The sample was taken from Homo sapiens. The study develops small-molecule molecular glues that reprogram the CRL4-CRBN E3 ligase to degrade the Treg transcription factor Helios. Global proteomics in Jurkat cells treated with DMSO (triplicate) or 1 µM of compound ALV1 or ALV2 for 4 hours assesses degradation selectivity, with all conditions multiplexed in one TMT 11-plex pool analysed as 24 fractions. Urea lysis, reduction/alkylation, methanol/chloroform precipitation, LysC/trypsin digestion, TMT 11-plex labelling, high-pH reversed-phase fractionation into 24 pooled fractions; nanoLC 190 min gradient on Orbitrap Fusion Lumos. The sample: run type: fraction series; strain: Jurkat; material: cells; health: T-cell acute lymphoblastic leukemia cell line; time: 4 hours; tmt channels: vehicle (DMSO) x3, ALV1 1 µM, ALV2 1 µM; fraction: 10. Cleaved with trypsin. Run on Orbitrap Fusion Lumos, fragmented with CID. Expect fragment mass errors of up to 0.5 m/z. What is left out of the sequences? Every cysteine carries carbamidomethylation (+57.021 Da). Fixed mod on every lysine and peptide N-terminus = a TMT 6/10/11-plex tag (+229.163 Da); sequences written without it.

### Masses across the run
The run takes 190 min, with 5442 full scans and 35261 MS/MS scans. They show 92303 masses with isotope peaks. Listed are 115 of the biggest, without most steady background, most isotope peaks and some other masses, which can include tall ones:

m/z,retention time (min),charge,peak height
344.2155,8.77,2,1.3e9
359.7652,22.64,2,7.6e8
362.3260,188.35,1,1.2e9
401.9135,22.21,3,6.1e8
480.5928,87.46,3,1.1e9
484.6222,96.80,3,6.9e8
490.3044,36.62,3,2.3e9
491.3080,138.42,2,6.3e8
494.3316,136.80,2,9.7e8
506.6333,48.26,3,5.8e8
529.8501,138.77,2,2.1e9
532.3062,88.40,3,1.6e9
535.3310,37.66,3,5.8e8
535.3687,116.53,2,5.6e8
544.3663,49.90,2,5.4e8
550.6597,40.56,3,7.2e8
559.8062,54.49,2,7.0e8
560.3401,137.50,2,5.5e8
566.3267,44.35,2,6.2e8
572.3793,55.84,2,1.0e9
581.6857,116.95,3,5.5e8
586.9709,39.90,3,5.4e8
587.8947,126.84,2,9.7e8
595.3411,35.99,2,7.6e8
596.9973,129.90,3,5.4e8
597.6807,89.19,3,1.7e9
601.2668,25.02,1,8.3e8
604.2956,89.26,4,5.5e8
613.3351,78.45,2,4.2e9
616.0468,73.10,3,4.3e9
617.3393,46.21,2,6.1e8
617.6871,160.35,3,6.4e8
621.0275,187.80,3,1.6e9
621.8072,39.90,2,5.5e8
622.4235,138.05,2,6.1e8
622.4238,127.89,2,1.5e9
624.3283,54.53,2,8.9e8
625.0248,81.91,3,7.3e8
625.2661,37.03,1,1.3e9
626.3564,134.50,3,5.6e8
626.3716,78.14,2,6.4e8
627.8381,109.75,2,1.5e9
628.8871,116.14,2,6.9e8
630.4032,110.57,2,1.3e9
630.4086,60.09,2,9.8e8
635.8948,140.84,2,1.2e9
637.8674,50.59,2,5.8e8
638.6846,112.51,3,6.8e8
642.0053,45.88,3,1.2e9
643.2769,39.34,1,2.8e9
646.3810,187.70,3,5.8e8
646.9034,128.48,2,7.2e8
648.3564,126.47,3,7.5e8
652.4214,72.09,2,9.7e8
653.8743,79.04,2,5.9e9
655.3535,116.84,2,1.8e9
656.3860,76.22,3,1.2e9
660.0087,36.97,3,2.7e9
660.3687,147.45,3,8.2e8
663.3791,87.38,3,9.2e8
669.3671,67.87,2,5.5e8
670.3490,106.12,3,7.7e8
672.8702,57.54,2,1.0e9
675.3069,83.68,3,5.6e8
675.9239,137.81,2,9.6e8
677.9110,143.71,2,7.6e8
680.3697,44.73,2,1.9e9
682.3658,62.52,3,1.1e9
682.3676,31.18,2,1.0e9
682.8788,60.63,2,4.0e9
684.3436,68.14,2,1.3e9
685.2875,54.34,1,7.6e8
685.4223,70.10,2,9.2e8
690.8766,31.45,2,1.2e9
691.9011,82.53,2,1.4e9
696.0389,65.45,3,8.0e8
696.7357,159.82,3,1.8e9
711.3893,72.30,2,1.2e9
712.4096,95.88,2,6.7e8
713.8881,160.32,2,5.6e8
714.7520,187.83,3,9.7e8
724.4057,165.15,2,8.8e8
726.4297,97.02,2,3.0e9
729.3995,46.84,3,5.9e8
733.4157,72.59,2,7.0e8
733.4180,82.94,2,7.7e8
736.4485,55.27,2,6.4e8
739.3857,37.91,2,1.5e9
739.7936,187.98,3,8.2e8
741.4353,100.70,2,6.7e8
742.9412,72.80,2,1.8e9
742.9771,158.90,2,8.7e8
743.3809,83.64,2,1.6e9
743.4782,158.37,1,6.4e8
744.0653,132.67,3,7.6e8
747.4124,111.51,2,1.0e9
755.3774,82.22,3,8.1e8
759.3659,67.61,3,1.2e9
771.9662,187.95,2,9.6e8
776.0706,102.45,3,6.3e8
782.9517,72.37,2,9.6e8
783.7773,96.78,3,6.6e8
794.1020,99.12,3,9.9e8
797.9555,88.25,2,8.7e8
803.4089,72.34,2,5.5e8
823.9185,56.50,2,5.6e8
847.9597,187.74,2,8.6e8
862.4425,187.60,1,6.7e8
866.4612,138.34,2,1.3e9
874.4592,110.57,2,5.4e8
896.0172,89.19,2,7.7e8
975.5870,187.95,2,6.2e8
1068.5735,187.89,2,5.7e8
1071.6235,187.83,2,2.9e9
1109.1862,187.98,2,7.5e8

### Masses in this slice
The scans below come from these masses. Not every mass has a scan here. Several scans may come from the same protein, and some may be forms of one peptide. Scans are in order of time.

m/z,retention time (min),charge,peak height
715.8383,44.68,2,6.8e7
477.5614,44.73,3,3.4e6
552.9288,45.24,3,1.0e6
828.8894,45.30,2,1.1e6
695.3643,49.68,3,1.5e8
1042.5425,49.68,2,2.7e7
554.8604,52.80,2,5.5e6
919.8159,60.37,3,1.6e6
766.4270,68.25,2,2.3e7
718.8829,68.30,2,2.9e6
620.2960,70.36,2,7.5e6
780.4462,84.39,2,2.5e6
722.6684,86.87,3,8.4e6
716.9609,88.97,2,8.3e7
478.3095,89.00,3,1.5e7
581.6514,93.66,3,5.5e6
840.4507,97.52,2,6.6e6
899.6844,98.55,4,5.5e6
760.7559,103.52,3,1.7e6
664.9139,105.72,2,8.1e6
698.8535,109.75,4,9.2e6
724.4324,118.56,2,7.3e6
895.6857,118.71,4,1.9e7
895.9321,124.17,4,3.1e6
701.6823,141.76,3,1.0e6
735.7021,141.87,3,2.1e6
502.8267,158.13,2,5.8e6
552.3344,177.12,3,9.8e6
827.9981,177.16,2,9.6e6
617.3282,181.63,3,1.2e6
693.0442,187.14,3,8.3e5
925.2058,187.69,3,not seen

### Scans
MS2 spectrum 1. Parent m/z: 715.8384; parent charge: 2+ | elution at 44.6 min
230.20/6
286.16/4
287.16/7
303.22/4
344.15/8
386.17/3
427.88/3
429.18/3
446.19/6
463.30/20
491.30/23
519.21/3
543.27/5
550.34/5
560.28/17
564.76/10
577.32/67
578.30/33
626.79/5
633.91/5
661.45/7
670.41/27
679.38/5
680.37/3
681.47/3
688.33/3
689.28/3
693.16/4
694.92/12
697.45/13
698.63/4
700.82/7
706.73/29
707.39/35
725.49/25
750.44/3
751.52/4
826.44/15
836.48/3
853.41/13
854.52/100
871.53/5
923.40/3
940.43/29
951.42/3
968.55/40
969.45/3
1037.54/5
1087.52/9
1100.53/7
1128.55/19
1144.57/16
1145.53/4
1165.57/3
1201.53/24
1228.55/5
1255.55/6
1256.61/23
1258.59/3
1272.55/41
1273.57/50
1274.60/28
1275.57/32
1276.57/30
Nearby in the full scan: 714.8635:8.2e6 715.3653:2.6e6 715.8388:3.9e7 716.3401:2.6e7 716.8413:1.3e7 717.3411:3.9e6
Best match: GGFSFENCQR
Confidence: 99%
Source protein: Proteasome subunit beta type-10 (PSMB10, P40306)
Fragment ions:
286.16	y2-17
287.16	b1
303.22	y2
344.15	b2
446.19	y3-17
463.30	y3
491.30	b3
550.34	a4
560.28	y4-17 or b4-18
577.32	y4
688.33	y5-18
697.45	a5
706.73	p-18(2+)
725.49	b5
853.41	y6
854.52	b6
923.40	y7-17
940.43	y7
951.42	b7-17
968.55	b7
969.45	b7 iso1
1087.52	y8
1100.53	a8
1128.55	b8
1144.57	y9
1145.53	y9 iso1
1256.61	b9

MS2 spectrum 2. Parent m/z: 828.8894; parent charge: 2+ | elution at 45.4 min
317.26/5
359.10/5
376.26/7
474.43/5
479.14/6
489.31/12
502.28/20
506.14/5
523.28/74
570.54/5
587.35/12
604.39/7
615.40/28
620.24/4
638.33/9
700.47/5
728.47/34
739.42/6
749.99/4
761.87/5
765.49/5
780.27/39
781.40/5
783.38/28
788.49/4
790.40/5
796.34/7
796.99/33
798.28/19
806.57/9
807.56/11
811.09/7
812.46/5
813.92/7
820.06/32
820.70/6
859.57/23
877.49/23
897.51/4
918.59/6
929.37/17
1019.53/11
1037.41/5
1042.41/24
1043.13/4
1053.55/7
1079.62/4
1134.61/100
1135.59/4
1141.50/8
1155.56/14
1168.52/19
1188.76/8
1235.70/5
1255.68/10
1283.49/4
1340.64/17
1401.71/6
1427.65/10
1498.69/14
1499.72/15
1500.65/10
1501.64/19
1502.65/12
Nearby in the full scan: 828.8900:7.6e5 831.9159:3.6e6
Best match: SGQLLMCDTCSR
Confidence: 99%
Source protein: PHD finger protein 21A (PHF21A, Q96BD5)
Fragment ions:
317.26	b1
474.43	a3
502.28	b3
506.14	y4-17
523.28	y4
587.35	a4
615.40	b4
620.24	y5-18
638.33	y5
700.47	a5
728.47	b5
780.27	y6-18
781.40	y6-18 iso1
798.28	y6
820.06	p-18(2+)
859.57	b6
929.37	y7
1019.53	b7
1042.41	y8
1134.61	b8
1135.59	b8 iso1
1155.56	y9
1235.70	b9
1283.49	y10
1340.64	y11

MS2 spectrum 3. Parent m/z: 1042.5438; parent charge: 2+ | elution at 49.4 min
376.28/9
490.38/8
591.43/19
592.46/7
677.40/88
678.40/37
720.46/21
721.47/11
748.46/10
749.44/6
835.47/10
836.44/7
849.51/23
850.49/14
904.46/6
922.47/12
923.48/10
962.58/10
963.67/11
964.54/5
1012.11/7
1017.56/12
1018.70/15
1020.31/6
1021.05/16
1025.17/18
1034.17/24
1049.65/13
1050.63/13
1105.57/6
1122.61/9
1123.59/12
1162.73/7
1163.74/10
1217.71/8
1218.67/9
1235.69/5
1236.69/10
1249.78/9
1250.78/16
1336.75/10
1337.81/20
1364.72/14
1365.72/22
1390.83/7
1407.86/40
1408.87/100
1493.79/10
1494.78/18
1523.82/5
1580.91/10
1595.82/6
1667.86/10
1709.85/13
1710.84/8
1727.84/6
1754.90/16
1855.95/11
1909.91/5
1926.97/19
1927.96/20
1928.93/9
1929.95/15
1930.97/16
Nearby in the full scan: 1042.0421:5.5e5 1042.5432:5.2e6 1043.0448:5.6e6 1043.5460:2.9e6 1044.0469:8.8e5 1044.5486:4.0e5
Best match: TSSGDASSLSIEETNK
Confidence: 99%
Source protein: U4/U6.U5 tri-snRNP-associated protein 1 (SART1, O43290)
Fragment ions:
376.28	y1
490.38	y2
591.43	y3
592.46	y3 iso1
677.40	b5
678.40	b5 iso1
720.46	y4
721.47	y4 iso1
748.46	b6
749.44	b6 iso1
835.47	b7
836.44	b7 iso1
849.51	y5
850.49	y5 iso1
904.46	b8-18
922.47	b8
962.58	y6
1017.56	b9-18
1049.65	y7
1105.57	b10-17
1122.61	b10
1162.73	y8
1217.71	b11-18
1235.69	b11
1249.78	y9
1336.75	y10
1364.72	b12
1390.83	y11-17
1407.86	y11
1493.79	b13

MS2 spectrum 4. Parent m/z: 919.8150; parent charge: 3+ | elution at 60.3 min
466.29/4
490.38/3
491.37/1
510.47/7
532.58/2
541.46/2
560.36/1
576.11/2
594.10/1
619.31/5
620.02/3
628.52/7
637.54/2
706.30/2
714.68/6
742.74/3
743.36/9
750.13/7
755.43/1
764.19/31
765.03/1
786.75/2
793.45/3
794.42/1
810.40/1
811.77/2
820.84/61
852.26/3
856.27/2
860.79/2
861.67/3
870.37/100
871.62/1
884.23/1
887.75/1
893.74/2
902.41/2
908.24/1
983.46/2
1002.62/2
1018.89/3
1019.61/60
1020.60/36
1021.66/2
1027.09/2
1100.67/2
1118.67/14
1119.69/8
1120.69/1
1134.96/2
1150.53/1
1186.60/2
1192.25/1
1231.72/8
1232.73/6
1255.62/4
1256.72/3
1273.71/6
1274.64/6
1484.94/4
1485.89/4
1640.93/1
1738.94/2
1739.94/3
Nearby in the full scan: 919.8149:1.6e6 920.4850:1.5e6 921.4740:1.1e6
Best match: NDHLTSTTSSPGVIVPESSENK
Confidence: 99%
Source protein: Geminin (GMNN, O75496)
Fragment ions:
490.38	y2
491.37	y2 iso1
510.47	y7(2+)
619.31	y3
637.54	b10(2+)
714.68	b12(2+)
743.36	y12(2+)
764.19	b13(2+)
820.84	b14(2+)
870.37	b15(2+)
1019.61	y7
1020.60	y7 iso1
1118.67	y8
1119.69	y8 iso1
1186.60	b9
1231.72	y9
1232.73	y9 iso1
1255.62	b10-18
1273.71	b10
1274.64	b10 iso1
1484.94	y12
1485.89	y12 iso1
1738.94	b15

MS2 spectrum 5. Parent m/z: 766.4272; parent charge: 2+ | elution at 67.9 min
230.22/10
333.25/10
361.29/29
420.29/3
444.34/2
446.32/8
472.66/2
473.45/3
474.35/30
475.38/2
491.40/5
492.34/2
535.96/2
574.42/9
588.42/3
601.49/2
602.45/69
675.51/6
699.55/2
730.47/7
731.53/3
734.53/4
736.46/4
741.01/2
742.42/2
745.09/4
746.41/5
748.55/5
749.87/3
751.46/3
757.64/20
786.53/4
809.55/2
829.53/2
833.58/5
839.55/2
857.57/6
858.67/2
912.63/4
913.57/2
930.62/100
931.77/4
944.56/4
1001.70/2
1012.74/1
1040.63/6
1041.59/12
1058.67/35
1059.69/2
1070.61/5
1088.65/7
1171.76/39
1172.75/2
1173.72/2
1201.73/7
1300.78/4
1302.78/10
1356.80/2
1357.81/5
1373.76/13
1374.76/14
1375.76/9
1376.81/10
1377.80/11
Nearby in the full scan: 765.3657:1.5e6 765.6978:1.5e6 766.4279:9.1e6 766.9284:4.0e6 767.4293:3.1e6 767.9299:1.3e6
Best match: MIQPSASGSLVGR
Confidence: 99%
Source protein: Geminin (GMNN, O75496)
Fragment ions:
333.25	a1
361.29	b1
444.34	y4
446.32	a2
474.35	b2
475.38	b2 iso1
574.42	a3
588.42	y6
602.45	b3
675.51	y7
699.55	b4
746.41	y8
757.64	p-18(2+)
786.53	b5
833.58	y9
839.55	b6-18
857.57	b6
858.67	b6 iso1
912.63	y10-18
930.62	y10
931.77	y10 iso1
944.56	b7
1001.70	b8
1040.63	y11-18
1041.59	y11-17
1058.67	y11
1059.69	y11 iso1
1070.61	b9-18
1088.65	b9
1171.76	y12
1172.75	y12 iso1
1201.73	b10
1300.78	b11
1357.81	b12

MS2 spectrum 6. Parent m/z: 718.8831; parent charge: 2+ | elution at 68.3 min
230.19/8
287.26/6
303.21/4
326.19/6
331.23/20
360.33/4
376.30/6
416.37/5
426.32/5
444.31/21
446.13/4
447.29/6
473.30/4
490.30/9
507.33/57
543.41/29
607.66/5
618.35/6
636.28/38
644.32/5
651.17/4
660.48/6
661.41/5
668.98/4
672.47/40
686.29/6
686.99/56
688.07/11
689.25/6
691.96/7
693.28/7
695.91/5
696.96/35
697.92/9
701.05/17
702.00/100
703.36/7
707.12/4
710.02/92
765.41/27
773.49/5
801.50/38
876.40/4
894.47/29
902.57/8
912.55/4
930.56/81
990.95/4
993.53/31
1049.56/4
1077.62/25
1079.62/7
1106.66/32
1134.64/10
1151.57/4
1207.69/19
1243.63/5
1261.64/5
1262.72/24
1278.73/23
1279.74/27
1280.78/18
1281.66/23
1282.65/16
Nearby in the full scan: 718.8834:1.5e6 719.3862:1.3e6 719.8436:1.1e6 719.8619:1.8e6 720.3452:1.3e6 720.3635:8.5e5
Best match: TLVEEEFGQR
Confidence: 99%
Source protein: U4/U6.U5 tri-snRNP-associated protein 1 (SART1, O43290)
Fragment ions:
331.23	b1
360.33	y3
416.37	a2
426.32	b2-18
444.31	b2
490.30	y4-17
507.33	y4
543.41	b3
618.35	y5-18
636.28	y5
672.47	b4
710.02	p-18(2+)
765.41	y6
773.49	a5
801.50	b5
876.40	y7-18
894.47	y7
902.57	a6
912.55	b6-18
930.56	b6
993.53	y8
1077.62	b7
1106.66	y9
1134.64	b8
1262.72	b9

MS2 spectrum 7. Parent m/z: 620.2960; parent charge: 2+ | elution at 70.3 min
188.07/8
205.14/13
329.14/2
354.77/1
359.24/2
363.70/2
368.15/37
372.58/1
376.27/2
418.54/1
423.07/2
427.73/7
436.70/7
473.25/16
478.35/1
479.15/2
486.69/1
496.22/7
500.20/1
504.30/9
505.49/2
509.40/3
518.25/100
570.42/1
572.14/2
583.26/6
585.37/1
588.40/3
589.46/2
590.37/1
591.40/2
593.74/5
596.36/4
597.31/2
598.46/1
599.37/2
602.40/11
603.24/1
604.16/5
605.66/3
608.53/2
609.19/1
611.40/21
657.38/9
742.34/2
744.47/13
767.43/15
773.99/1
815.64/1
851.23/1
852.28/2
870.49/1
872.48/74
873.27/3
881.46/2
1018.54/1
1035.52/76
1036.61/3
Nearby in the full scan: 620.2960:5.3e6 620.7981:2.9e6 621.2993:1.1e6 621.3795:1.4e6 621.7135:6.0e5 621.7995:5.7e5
Best match: ENPSSQYW
Confidence: 99%
Source protein: Geminin (GMNN, O75496)
Fragment ions:
188.07	y1-17
205.14	y1
359.24	b1
368.15	y2
473.25	b2
479.15	y3-17
496.22	y3
583.26	y4
611.40	p-18(2+)
657.38	b4
744.47	b5
767.43	y6
872.48	b6
1035.52	b7
1036.61	b7 iso1

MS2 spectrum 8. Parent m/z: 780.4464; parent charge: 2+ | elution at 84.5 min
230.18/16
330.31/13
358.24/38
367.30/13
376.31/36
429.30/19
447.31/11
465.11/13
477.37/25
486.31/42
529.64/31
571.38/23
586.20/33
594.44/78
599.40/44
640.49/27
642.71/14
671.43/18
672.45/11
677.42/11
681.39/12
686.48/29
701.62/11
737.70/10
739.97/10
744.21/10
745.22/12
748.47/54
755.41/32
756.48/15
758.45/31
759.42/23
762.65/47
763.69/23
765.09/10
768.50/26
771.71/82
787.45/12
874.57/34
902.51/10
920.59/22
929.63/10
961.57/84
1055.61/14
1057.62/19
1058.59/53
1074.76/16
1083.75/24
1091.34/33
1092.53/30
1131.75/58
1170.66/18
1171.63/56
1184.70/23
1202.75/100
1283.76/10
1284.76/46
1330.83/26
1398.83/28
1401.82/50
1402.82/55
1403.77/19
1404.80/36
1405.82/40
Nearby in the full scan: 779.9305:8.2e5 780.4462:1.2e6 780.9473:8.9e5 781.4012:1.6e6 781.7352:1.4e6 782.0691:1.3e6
Best match: QAGISSFYTK
Confidence: 99%
Source protein: Integrin alpha-4 (ITGA4, P13612)
Fragment ions:
330.31	a1
358.24	b1
376.31	y1
429.30	b2
477.37	y2
486.31	b3
571.38	a4
599.40	b4
640.49	y3
686.48	b5
771.71	p-18(2+)
787.45	y4
874.57	y5
902.51	b7-18
920.59	b7
961.57	y6
1055.61	a8
1057.62	y7-17
1074.76	y7
1083.75	b8
1131.75	y8
1184.70	b9
1202.75	y9

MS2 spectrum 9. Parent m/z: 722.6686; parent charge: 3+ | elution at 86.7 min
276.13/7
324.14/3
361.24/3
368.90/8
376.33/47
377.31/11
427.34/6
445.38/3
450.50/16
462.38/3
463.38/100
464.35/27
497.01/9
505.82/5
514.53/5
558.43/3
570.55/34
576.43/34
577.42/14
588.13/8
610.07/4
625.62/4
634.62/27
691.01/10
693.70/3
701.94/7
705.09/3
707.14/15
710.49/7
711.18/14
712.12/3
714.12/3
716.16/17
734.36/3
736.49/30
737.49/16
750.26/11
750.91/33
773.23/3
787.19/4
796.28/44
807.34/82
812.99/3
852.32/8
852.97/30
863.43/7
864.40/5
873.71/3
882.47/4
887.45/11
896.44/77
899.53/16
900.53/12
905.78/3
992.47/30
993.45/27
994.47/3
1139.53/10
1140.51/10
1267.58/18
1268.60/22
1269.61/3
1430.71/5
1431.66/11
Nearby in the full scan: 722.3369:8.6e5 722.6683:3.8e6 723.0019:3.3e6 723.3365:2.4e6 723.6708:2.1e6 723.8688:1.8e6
Best match: NDCDEEFQYCLSK
Confidence: 99%
Source protein: Group XIIA secretory phospholipase A2 (PLA2G12A, Q9BZM1)
Fragment ions:
368.90	y4(2+)
376.33	y1
377.31	y1 iso1
445.38	y2-18
450.50	y5(2+)
463.38	y2
464.35	y2 iso1
497.01	b6(2+)
514.53	y6(2+)
558.43	y3-18
570.55	b7(2+)
576.43	y3
577.42	y3 iso1
588.13	y7(2+)
634.62	b8(2+)
707.14	b9-18(2+)
734.36	b4
736.49	y4
737.49	y4 iso1
796.28	b10(2+)
852.32	b11(2+)
863.43	b5
882.47	y5-17
899.53	y5
992.47	b6
1139.53	b7
1267.58	b8
1430.71	b9

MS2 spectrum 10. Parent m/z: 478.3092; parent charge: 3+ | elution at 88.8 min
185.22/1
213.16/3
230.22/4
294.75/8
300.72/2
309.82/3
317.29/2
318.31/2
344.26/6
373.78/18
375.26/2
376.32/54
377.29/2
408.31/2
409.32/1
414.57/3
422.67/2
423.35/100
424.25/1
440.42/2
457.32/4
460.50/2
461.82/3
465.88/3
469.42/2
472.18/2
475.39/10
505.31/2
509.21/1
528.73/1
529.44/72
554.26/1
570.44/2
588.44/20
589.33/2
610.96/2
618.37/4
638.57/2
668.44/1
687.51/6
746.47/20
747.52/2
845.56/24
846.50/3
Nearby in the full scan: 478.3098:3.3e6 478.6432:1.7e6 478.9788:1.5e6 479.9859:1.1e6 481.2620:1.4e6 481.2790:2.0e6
Best match: STSIQVIVK
Confidence: 99%
Source protein: DNA mismatch repair protein Mlh1 (MLH1, P40692)
Fragment ions:
294.75	y3(2+)
309.82	b4(2+)
344.26	y4(2+)
373.78	b5(2+)
376.32	y1
377.29	y1 iso1
408.31	y5(2+)
423.35	b6(2+)
457.32	y2-18
475.39	y2
529.44	b8(2+)
588.44	y3
589.33	y3 iso1
618.37	b4
687.51	y4
746.47	b5
747.52	b5 iso1
845.56	b6
846.50	b6 iso1

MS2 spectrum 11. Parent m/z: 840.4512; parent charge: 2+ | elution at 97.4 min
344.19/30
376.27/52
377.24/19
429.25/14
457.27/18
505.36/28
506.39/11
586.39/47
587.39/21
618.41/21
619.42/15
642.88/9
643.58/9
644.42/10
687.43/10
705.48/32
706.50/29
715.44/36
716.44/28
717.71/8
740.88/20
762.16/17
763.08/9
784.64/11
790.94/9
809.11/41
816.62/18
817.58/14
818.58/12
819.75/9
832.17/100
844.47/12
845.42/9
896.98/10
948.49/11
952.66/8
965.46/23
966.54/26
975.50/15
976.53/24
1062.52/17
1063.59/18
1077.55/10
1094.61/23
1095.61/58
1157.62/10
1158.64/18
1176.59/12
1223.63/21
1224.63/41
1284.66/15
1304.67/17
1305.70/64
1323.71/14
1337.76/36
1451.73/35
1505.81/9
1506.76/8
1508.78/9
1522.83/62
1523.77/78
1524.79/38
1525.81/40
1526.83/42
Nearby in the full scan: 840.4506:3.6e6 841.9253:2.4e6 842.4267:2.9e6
Best match: NLEEEMSLEK
Confidence: 99%
Source protein: Synaptojanin-1 (SYNJ1, O43426)
Fragment ions:
344.19	b1
376.27	y1
377.24	y1 iso1
429.25	a2
457.27	b2
505.36	y2
506.39	y2 iso1
586.39	b3
587.39	b3 iso1
618.41	y3
687.43	a4 or y4-18
705.48	y4
715.44	b4
844.47	b5
948.49	y6-17
965.46	y6
975.50	b6
1062.52	b7
1077.55	y7-17
1094.61	y7
1157.62	b8-18
1158.64	b8-17
1223.63	y8
1304.67	b9

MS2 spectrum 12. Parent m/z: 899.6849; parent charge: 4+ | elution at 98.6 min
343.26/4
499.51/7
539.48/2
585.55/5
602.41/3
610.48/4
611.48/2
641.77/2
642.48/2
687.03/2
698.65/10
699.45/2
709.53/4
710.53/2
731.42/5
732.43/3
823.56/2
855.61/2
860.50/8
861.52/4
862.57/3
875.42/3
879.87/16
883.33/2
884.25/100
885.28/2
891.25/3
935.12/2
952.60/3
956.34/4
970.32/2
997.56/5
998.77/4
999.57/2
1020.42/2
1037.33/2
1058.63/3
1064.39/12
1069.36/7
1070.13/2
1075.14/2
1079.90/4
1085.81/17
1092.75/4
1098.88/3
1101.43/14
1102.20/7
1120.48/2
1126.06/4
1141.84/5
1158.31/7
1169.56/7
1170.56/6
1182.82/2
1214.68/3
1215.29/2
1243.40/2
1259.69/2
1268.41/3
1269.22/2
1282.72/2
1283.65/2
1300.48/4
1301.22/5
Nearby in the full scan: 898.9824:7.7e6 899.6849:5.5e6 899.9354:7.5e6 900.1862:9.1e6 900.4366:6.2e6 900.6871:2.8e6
Best match: LPVAVNEQTGNGERDEM[Oxidation]DLLGDHEENLAER
Confidence: 99%
Source protein: Protein PAT1 homolog 1 (PATL1, Q86TB9)
Fragment ions:
343.26	b1
539.48	b3
602.41	y5
610.48	b4
611.48	b4 iso1
698.65	y12(2+)
709.53	b5
710.53	b5 iso1
731.42	y6
823.56	b6
860.50	y7
861.52	y7 iso1
952.60	b7
997.56	y8
1101.43	b18(2+)
1169.56	y10
1282.72	y11
1283.65	y11 iso1

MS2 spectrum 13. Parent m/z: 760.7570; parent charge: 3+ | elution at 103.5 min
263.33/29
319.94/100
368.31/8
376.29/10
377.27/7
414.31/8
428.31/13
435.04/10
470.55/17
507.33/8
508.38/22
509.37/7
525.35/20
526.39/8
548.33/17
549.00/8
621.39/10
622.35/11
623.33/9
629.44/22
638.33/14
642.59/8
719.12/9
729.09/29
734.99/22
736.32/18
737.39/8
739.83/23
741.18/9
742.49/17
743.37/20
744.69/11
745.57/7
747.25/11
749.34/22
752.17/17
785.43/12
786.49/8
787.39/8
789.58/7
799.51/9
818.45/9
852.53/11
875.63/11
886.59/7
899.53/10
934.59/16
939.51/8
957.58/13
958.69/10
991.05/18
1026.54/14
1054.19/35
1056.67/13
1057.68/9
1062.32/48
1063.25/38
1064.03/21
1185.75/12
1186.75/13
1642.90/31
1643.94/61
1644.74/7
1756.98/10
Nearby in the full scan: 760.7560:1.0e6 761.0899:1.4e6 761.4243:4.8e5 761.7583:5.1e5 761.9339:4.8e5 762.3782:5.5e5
Best match: ALSQLGSAVEVNEDIPPRR
Confidence: 99%
Source protein: STAM-binding protein (STAMBP, O95630)
Fragment ions:
263.33	y4(2+)
319.94	y5(2+)
414.31	b2
428.31	y3
507.33	y4-18
525.35	y4
526.39	y4 iso1
548.33	y9(2+)
621.39	y5-17
629.44	b4
638.33	y5
742.49	b5
799.51	b6
886.59	b7
939.51	b8-18
957.58	b8
958.69	b8 iso1
1056.67	b9
1057.68	b9 iso1
1185.75	b10
1642.90	b14

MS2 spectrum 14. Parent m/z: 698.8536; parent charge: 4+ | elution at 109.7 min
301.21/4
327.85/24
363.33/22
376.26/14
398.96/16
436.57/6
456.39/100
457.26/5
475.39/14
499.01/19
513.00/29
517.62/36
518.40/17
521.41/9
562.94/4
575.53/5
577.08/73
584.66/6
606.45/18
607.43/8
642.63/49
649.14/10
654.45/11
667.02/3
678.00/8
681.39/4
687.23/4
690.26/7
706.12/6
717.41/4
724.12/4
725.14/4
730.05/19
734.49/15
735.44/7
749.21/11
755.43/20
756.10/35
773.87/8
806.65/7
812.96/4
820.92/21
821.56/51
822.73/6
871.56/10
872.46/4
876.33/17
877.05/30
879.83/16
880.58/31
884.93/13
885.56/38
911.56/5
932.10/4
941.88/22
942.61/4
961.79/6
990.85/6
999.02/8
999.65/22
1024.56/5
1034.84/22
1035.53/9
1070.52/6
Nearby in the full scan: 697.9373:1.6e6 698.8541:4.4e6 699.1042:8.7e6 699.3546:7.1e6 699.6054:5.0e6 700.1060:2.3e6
Best match: ASEHAADIQMVNFDYHQMVK
Confidence: 99%
Source protein: Synaptojanin-1 (SYNJ1, O43426)
Fragment ions:
301.21	b1
327.85	b4(2+)
363.33	b5(2+)
376.26	y1
398.96	b6(2+)
436.57	y5(2+)
456.39	b7(2+)
475.39	y2
513.00	b8(2+)
517.62	b3
575.53	y7(2+)
577.08	b9(2+)
606.45	y3
607.43	y3 iso1
642.63	b10(2+)
649.14	y8(2+)
654.45	b4
706.12	y9(2+)
730.05	b17(3+)
734.49	y4
735.44	y4 iso1
749.21	b12(2+)
755.43	y10(2+)
820.92	y11(2+)
871.56	y5
872.46	y5 iso1
884.93	y12(2+)
911.56	b7
941.88	y13(2+)
961.79	b15(2+)
999.02	y14(2+)
1024.56	b8
1034.84	y6 or y15(2+)

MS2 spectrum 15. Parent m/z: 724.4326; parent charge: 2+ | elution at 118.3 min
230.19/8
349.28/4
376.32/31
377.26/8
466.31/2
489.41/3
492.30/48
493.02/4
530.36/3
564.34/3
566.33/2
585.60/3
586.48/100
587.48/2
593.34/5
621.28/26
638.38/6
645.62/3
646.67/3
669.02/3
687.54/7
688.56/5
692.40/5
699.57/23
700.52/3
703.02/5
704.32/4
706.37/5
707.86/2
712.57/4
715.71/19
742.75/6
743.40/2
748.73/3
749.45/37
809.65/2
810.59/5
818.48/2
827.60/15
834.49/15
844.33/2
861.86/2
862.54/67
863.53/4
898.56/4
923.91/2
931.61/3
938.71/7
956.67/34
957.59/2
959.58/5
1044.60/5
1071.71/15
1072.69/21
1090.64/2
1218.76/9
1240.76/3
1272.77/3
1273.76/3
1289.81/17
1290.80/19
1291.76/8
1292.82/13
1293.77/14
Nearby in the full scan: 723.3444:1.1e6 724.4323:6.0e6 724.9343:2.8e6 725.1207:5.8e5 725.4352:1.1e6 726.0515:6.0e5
Best match: FDEQLPIK
Confidence: 99%
Source protein: Neurofibromin (NF1, P21359)
Fragment ions:
349.28	a1
376.32	y1
377.26	b1
489.41	y2
492.30	b2
586.48	y3
587.48	y3 iso1
593.34	a3
621.28	b3
699.57	y4
700.52	y4 iso1
715.71	p-18(2+)
749.45	b4
809.65	y5-18
810.59	y5-17
827.60	y5
834.49	a5
862.54	b5
863.53	b5 iso1
931.61	a6
938.71	y6-18
956.67	y6
957.59	y6 iso1
959.58	b6
1071.71	y7
1072.69	b7

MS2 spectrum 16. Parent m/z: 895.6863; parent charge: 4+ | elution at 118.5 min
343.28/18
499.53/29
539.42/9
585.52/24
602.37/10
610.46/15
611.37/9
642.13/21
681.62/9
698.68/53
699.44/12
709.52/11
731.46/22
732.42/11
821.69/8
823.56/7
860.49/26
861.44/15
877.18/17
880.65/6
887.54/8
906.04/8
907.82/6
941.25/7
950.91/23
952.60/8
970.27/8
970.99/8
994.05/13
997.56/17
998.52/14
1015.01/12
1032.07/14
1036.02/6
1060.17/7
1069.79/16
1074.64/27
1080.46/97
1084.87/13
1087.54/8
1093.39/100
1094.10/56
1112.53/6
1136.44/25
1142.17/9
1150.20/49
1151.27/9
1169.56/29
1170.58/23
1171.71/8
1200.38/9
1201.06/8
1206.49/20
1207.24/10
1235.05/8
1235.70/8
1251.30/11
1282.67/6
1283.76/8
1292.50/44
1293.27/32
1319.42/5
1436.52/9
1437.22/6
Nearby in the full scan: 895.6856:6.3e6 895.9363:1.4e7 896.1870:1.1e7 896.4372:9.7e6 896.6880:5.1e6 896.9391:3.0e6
Compared with scan 12, this peptide measures about 15.99 Da lighter. Recurring here: that scan's b7, y5, y6, y7, y8, y10, y11 and y12(2+). Moved by the same mass, divided by the ion's charge: that scan's b18(2+) to 1093.39.
Best match: LPVAVNEQTGNGERDEMDLLGDHEENLAER
Confidence: 99%
Source protein: Protein PAT1 homolog 1 (PATL1, Q86TB9)
Fragment ions:
343.28	b1
499.53	y8(2+)
539.42	b3
602.37	y5
610.46	b4
642.13	y11(2+)
681.62	y17(3+) or a5
698.68	y12(2+)
709.52	b5
731.46	y6
732.42	y6 iso1
821.69	y14(2+)
823.56	b6
860.49	y7
861.44	y7 iso1
907.82	b23(3+)
952.60	b7
970.27	b16(2+)
997.56	y8
1093.39	b18(2+)
1112.53	y9
1169.56	y10
1170.58	y10 iso1
1200.38	y21(2+)
1206.49	b20(2+)
1235.05	b21(2+)
1282.67	y11
1292.50	b22(2+)
1436.52	y25(2+)

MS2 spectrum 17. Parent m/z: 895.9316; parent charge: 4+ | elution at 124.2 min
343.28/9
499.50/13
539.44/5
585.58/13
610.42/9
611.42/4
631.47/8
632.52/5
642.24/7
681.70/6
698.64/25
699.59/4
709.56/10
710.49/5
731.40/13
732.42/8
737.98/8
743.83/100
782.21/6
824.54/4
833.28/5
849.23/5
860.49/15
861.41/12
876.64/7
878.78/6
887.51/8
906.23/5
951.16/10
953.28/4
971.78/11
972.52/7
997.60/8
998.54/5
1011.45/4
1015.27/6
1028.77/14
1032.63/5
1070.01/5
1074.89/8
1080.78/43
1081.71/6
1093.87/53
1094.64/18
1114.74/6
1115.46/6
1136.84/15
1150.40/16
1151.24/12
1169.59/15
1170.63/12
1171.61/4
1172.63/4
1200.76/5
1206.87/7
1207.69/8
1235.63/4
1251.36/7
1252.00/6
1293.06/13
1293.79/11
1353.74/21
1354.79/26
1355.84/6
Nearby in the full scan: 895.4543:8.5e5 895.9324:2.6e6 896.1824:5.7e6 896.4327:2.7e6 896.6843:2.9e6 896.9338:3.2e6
Relative to scan 16, the neutral mass is about 0.98 Da heavier. Recurring here: that scan's b18(2+), b20(2+), y6, y7, y8, y8(2+), y10 and y12(2+).
Best match: LPVAVN[Deamidated]EQTGNGERDEMDLLGDHEENLAER
Confidence: 60%
Close rivals: LPVAVNEQTGN[Deamidated]GERDEMDLLGDHEENLAER, 20%
These differ only in where the modification sits.
Source protein: Protein PAT1 homolog 1 (PATL1, Q86TB9), if the peptide is right
Fragment ions (top candidate):
343.28	b1
499.50	y8(2+)
539.44	b3
610.42	b4
611.42	b4 iso1
698.64	y12(2+)
709.56	b5
710.49	b5 iso1
731.40	y6
732.42	y6 iso1
743.83	y19(3+)
824.54	b6
860.49	y7
906.23	b15(2+)
951.16	b24(3+)
997.60	y8
998.54	y8 iso1
1093.87	b18(2+)
1114.74	y19(2+)
1150.40	b19(2+)
1169.59	y10
1170.63	y10 iso1
1206.87	b20(2+)
1293.06	b22(2+)
1353.74	b11

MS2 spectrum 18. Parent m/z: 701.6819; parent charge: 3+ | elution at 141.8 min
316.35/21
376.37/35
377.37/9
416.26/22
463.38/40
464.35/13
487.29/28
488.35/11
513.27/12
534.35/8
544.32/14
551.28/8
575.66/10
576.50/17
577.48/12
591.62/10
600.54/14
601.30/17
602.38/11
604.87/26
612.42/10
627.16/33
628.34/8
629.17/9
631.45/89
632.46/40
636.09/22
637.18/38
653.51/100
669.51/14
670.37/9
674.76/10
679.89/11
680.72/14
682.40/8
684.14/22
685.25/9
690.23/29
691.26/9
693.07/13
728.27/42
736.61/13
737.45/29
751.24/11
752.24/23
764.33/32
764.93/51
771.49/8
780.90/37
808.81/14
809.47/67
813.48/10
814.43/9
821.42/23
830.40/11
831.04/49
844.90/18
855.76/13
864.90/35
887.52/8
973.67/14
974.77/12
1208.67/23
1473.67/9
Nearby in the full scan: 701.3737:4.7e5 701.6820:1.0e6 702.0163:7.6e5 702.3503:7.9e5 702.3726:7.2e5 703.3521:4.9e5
Best match: unassigned

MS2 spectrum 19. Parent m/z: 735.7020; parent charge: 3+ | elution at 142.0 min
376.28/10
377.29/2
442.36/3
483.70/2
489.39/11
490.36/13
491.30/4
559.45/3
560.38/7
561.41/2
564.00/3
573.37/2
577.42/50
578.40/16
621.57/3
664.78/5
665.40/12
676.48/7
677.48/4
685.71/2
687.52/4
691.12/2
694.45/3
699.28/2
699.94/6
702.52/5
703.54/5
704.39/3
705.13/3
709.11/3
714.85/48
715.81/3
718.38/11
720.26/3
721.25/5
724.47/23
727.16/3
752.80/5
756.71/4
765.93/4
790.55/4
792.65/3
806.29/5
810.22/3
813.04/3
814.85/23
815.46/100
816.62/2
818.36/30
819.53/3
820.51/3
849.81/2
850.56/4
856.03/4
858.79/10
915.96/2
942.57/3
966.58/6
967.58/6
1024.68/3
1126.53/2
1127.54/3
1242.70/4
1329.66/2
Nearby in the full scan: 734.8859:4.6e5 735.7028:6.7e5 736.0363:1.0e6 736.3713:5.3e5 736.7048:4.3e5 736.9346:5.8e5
Best match: LVFDDFCDSSNVSNK
Confidence: 99%
Source protein: ORC ubiquitin ligase 1 (OBI1, Q5W0B1)
Fragment ions:
376.28	y1
377.29	y1 iso1
442.36	b2
490.36	y2
491.30	y2 iso1
559.45	y3-18
560.38	y3-17
577.42	y3
578.40	y3 iso1
676.48	y4
677.48	y4 iso1
790.55	y5
814.85	b12(2+)
858.79	b13(2+)
966.58	b6
1126.53	b7

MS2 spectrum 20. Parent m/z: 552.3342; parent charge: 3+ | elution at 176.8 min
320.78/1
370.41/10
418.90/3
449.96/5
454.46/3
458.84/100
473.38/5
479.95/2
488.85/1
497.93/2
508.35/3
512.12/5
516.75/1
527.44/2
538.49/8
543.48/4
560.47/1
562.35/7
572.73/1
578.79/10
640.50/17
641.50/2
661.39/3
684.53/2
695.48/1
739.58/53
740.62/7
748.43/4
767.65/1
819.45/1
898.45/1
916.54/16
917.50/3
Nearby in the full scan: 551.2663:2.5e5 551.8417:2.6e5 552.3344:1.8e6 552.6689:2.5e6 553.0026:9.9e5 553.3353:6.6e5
Best match: ALLLVPASVNCLR
Confidence: 99%
Source protein: Nucleoporin NUP188 (NUP188, Q5SRE5)
Fragment ions:
370.41	b5(2+)
418.90	b6(2+)
449.96	y8-18(2+)
454.46	b7(2+)
458.84	y8(2+)
508.35	y9(2+)
527.44	b3
538.49	b9-18(2+)
562.35	y4
640.50	b4
641.50	b4 iso1
661.39	y5
739.58	b5
740.62	b5 iso1
748.43	y6
819.45	y7
916.54	y8
917.50	y8 iso1

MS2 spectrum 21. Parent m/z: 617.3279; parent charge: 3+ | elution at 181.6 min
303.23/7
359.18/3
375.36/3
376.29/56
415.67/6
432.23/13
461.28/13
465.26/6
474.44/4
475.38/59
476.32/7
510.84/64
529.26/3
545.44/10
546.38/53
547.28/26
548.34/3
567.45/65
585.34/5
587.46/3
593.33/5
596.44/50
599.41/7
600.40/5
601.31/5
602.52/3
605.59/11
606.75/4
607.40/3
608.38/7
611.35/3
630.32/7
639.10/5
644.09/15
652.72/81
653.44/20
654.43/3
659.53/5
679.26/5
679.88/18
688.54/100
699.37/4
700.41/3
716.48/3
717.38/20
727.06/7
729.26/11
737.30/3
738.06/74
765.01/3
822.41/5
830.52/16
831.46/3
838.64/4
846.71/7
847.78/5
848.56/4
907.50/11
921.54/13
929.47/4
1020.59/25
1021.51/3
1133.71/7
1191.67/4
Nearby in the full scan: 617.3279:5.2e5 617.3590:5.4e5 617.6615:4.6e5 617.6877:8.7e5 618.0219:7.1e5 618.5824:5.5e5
Best match: GLFCDVVLVADEQR
Confidence: 99%
Source protein: Kelch-like protein 36 (KLHL36, Q8N4N3)
Fragment ions:
303.23	y2
359.18	y6(2+)
415.67	y7(2+)
432.23	y3
461.28	b6(2+)
465.26	y8(2+)
510.84	b7(2+)
567.45	b8(2+)
652.72	b10(2+) or y11(2+)
699.37	y6-18
717.38	y6
822.41	b5
830.52	y7
831.46	y7 iso1
838.64	b13(2+)
921.54	b6
929.47	y8
1020.59	b7
1021.51	b7 iso1
1133.71	b8

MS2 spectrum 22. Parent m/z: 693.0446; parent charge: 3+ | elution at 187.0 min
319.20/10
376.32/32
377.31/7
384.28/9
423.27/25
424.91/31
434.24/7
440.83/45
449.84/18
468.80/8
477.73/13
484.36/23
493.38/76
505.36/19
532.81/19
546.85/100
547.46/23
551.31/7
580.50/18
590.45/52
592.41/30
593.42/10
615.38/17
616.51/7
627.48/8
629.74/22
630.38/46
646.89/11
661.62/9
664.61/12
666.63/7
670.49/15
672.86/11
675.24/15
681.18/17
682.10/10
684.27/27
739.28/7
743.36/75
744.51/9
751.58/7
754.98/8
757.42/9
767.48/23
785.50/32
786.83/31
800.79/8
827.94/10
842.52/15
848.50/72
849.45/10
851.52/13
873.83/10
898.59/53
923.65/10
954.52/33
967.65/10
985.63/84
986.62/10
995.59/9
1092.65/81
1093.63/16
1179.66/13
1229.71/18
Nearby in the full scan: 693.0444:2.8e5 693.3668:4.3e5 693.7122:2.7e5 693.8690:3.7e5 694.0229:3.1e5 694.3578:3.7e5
Best match: EEPVTISPFPSLQPLGH
Confidence: 99%
Source protein: Synaptojanin-1 (SYNJ1, O43426)
Fragment ions:
376.32	y7(2+)
423.27	y4
424.91	y8(2+)
532.81	b8-18(2+)
546.85	y10(2+)
551.31	y5
590.45	y11(2+)
615.38	b9(2+)
646.89	y12(2+)
751.58	y7
754.98	b12-18(2+)
767.48	b5-18
785.50	b5
827.94	b13(2+)
848.50	y8
849.45	y8 iso1
898.59	b6
967.65	b7-18
985.63	b7
986.62	b7 iso1
995.59	y9
1092.65	y10
1093.63	y10 iso1
1179.66	y11
1229.71	b9

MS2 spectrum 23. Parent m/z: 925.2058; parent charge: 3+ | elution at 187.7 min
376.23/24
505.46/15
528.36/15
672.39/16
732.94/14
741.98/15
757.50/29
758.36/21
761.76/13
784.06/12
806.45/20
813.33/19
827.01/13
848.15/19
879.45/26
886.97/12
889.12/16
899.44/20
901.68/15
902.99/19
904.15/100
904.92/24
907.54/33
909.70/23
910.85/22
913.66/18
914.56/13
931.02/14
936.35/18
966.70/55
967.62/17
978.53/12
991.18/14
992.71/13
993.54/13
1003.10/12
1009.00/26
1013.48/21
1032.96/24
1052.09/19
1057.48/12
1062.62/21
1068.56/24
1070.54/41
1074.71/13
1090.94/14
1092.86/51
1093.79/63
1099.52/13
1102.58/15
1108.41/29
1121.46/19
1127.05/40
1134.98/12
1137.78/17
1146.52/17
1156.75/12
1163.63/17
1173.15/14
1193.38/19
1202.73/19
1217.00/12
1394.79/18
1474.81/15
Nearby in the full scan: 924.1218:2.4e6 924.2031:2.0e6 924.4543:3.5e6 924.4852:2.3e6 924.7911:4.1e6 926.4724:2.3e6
Best match: DILTPIQIEAAYHLGPHVISK
Confidence: 99%
Source protein: Integrin alpha-4 (ITGA4, P13612)
Fragment ions:
376.23	y1
672.39	b4
761.76	y12(2+)
848.15	b13(2+)
904.15	b14(2+)
909.70	y6
966.70	y7
967.62	y7 iso1
992.71	b7-18
1003.10	y16(2+)
1052.09	y17(2+)
1102.58	y18(2+)
1217.00	y9
1394.79	b11

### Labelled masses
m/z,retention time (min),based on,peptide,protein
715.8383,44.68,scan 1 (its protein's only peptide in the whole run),GGFSFENCQR,PSMB10 (rests on one peptide)
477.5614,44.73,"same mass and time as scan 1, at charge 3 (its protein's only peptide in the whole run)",GGFSFENCQR,PSMB10 (rests on one peptide)
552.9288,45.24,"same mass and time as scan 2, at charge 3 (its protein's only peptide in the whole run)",SGQLLMCDTCSR,PHF21A (rests on one peptide)
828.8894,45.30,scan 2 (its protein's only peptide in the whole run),SGQLLMCDTCSR,PHF21A (rests on one peptide)
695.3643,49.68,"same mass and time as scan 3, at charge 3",TSSGDASSLSIEETNK,SART1
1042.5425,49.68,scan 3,TSSGDASSLSIEETNK,SART1
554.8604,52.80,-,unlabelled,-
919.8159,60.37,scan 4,NDHLTSTTSSPGVIVPESSENK,GMNN
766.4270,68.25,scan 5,MIQPSASGSLVGR,GMNN
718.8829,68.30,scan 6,TLVEEEFGQR,SART1
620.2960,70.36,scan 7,ENPSSQYW,GMNN
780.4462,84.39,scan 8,QAGISSFYTK,ITGA4
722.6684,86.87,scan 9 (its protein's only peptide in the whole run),NDCDEEFQYCLSK,PLA2G12A (rests on one peptide)
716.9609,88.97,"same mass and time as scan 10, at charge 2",STSIQVIVK,MLH1
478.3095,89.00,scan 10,STSIQVIVK,MLH1
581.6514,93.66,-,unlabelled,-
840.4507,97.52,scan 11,NLEEEMSLEK,SYNJ1
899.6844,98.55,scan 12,LPVAVNEQTGNGERDEM[Oxidation]DLLGDHEENLAER,PATL1
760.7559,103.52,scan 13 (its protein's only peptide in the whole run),ALSQLGSAVEVNEDIPPRR,STAMBP (rests on one peptide)
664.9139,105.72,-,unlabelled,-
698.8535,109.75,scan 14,ASEHAADIQMVNFDYHQMVK,SYNJ1
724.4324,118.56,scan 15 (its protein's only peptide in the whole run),FDEQLPIK,NF1 (rests on one peptide)
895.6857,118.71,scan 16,LPVAVNEQTGNGERDEMDLLGDHEENLAER,PATL1
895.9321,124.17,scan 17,LPVAVN[Deamidated]EQTGNGERDEMDLLGDHEENLAER (uncertain),"PATL1, if the peptide is right"
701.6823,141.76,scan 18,unlabelled,-
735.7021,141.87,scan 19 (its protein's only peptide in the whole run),LVFDDFCDSSNVSNK,OBI1 (rests on one peptide)
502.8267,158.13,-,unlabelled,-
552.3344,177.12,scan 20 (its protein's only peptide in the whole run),ALLLVPASVNCLR,NUP188 (rests on one peptide)
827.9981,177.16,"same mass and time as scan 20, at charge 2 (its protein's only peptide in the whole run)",ALLLVPASVNCLR,NUP188 (rests on one peptide)
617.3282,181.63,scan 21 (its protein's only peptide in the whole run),GLFCDVVLVADEQR,KLHL36 (rests on one peptide)
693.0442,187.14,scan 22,EEPVTISPFPSLQPLGH,SYNJ1
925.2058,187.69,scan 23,DILTPIQIEAAYHLGPHVISK,ITGA4

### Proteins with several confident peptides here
- Scans 3 and 6: 2 peptides of U4/U6.U5 tri-snRNP-associated protein 1 (SART1, O43290). These scans cover residues 110-125 and 235-244 of its 800 residues.
- Scans 4, 5 and 7: 3 peptides of Geminin (GMNN, O75496). These scans cover residues 28-40, 55-76 and 92-99 of its 209 residues.
- Scans 8 and 23: 2 peptides of Integrin alpha-4 (ITGA4, P13612). These scans cover residues 199-208 and 570-590 of its 1032 residues.
- Scans 11, 14 and 22: 3 peptides of Synaptojanin-1 (SYNJ1, O43426). These scans cover residues 321-340, 976-985 and 1433-1449 of its 1573 residues.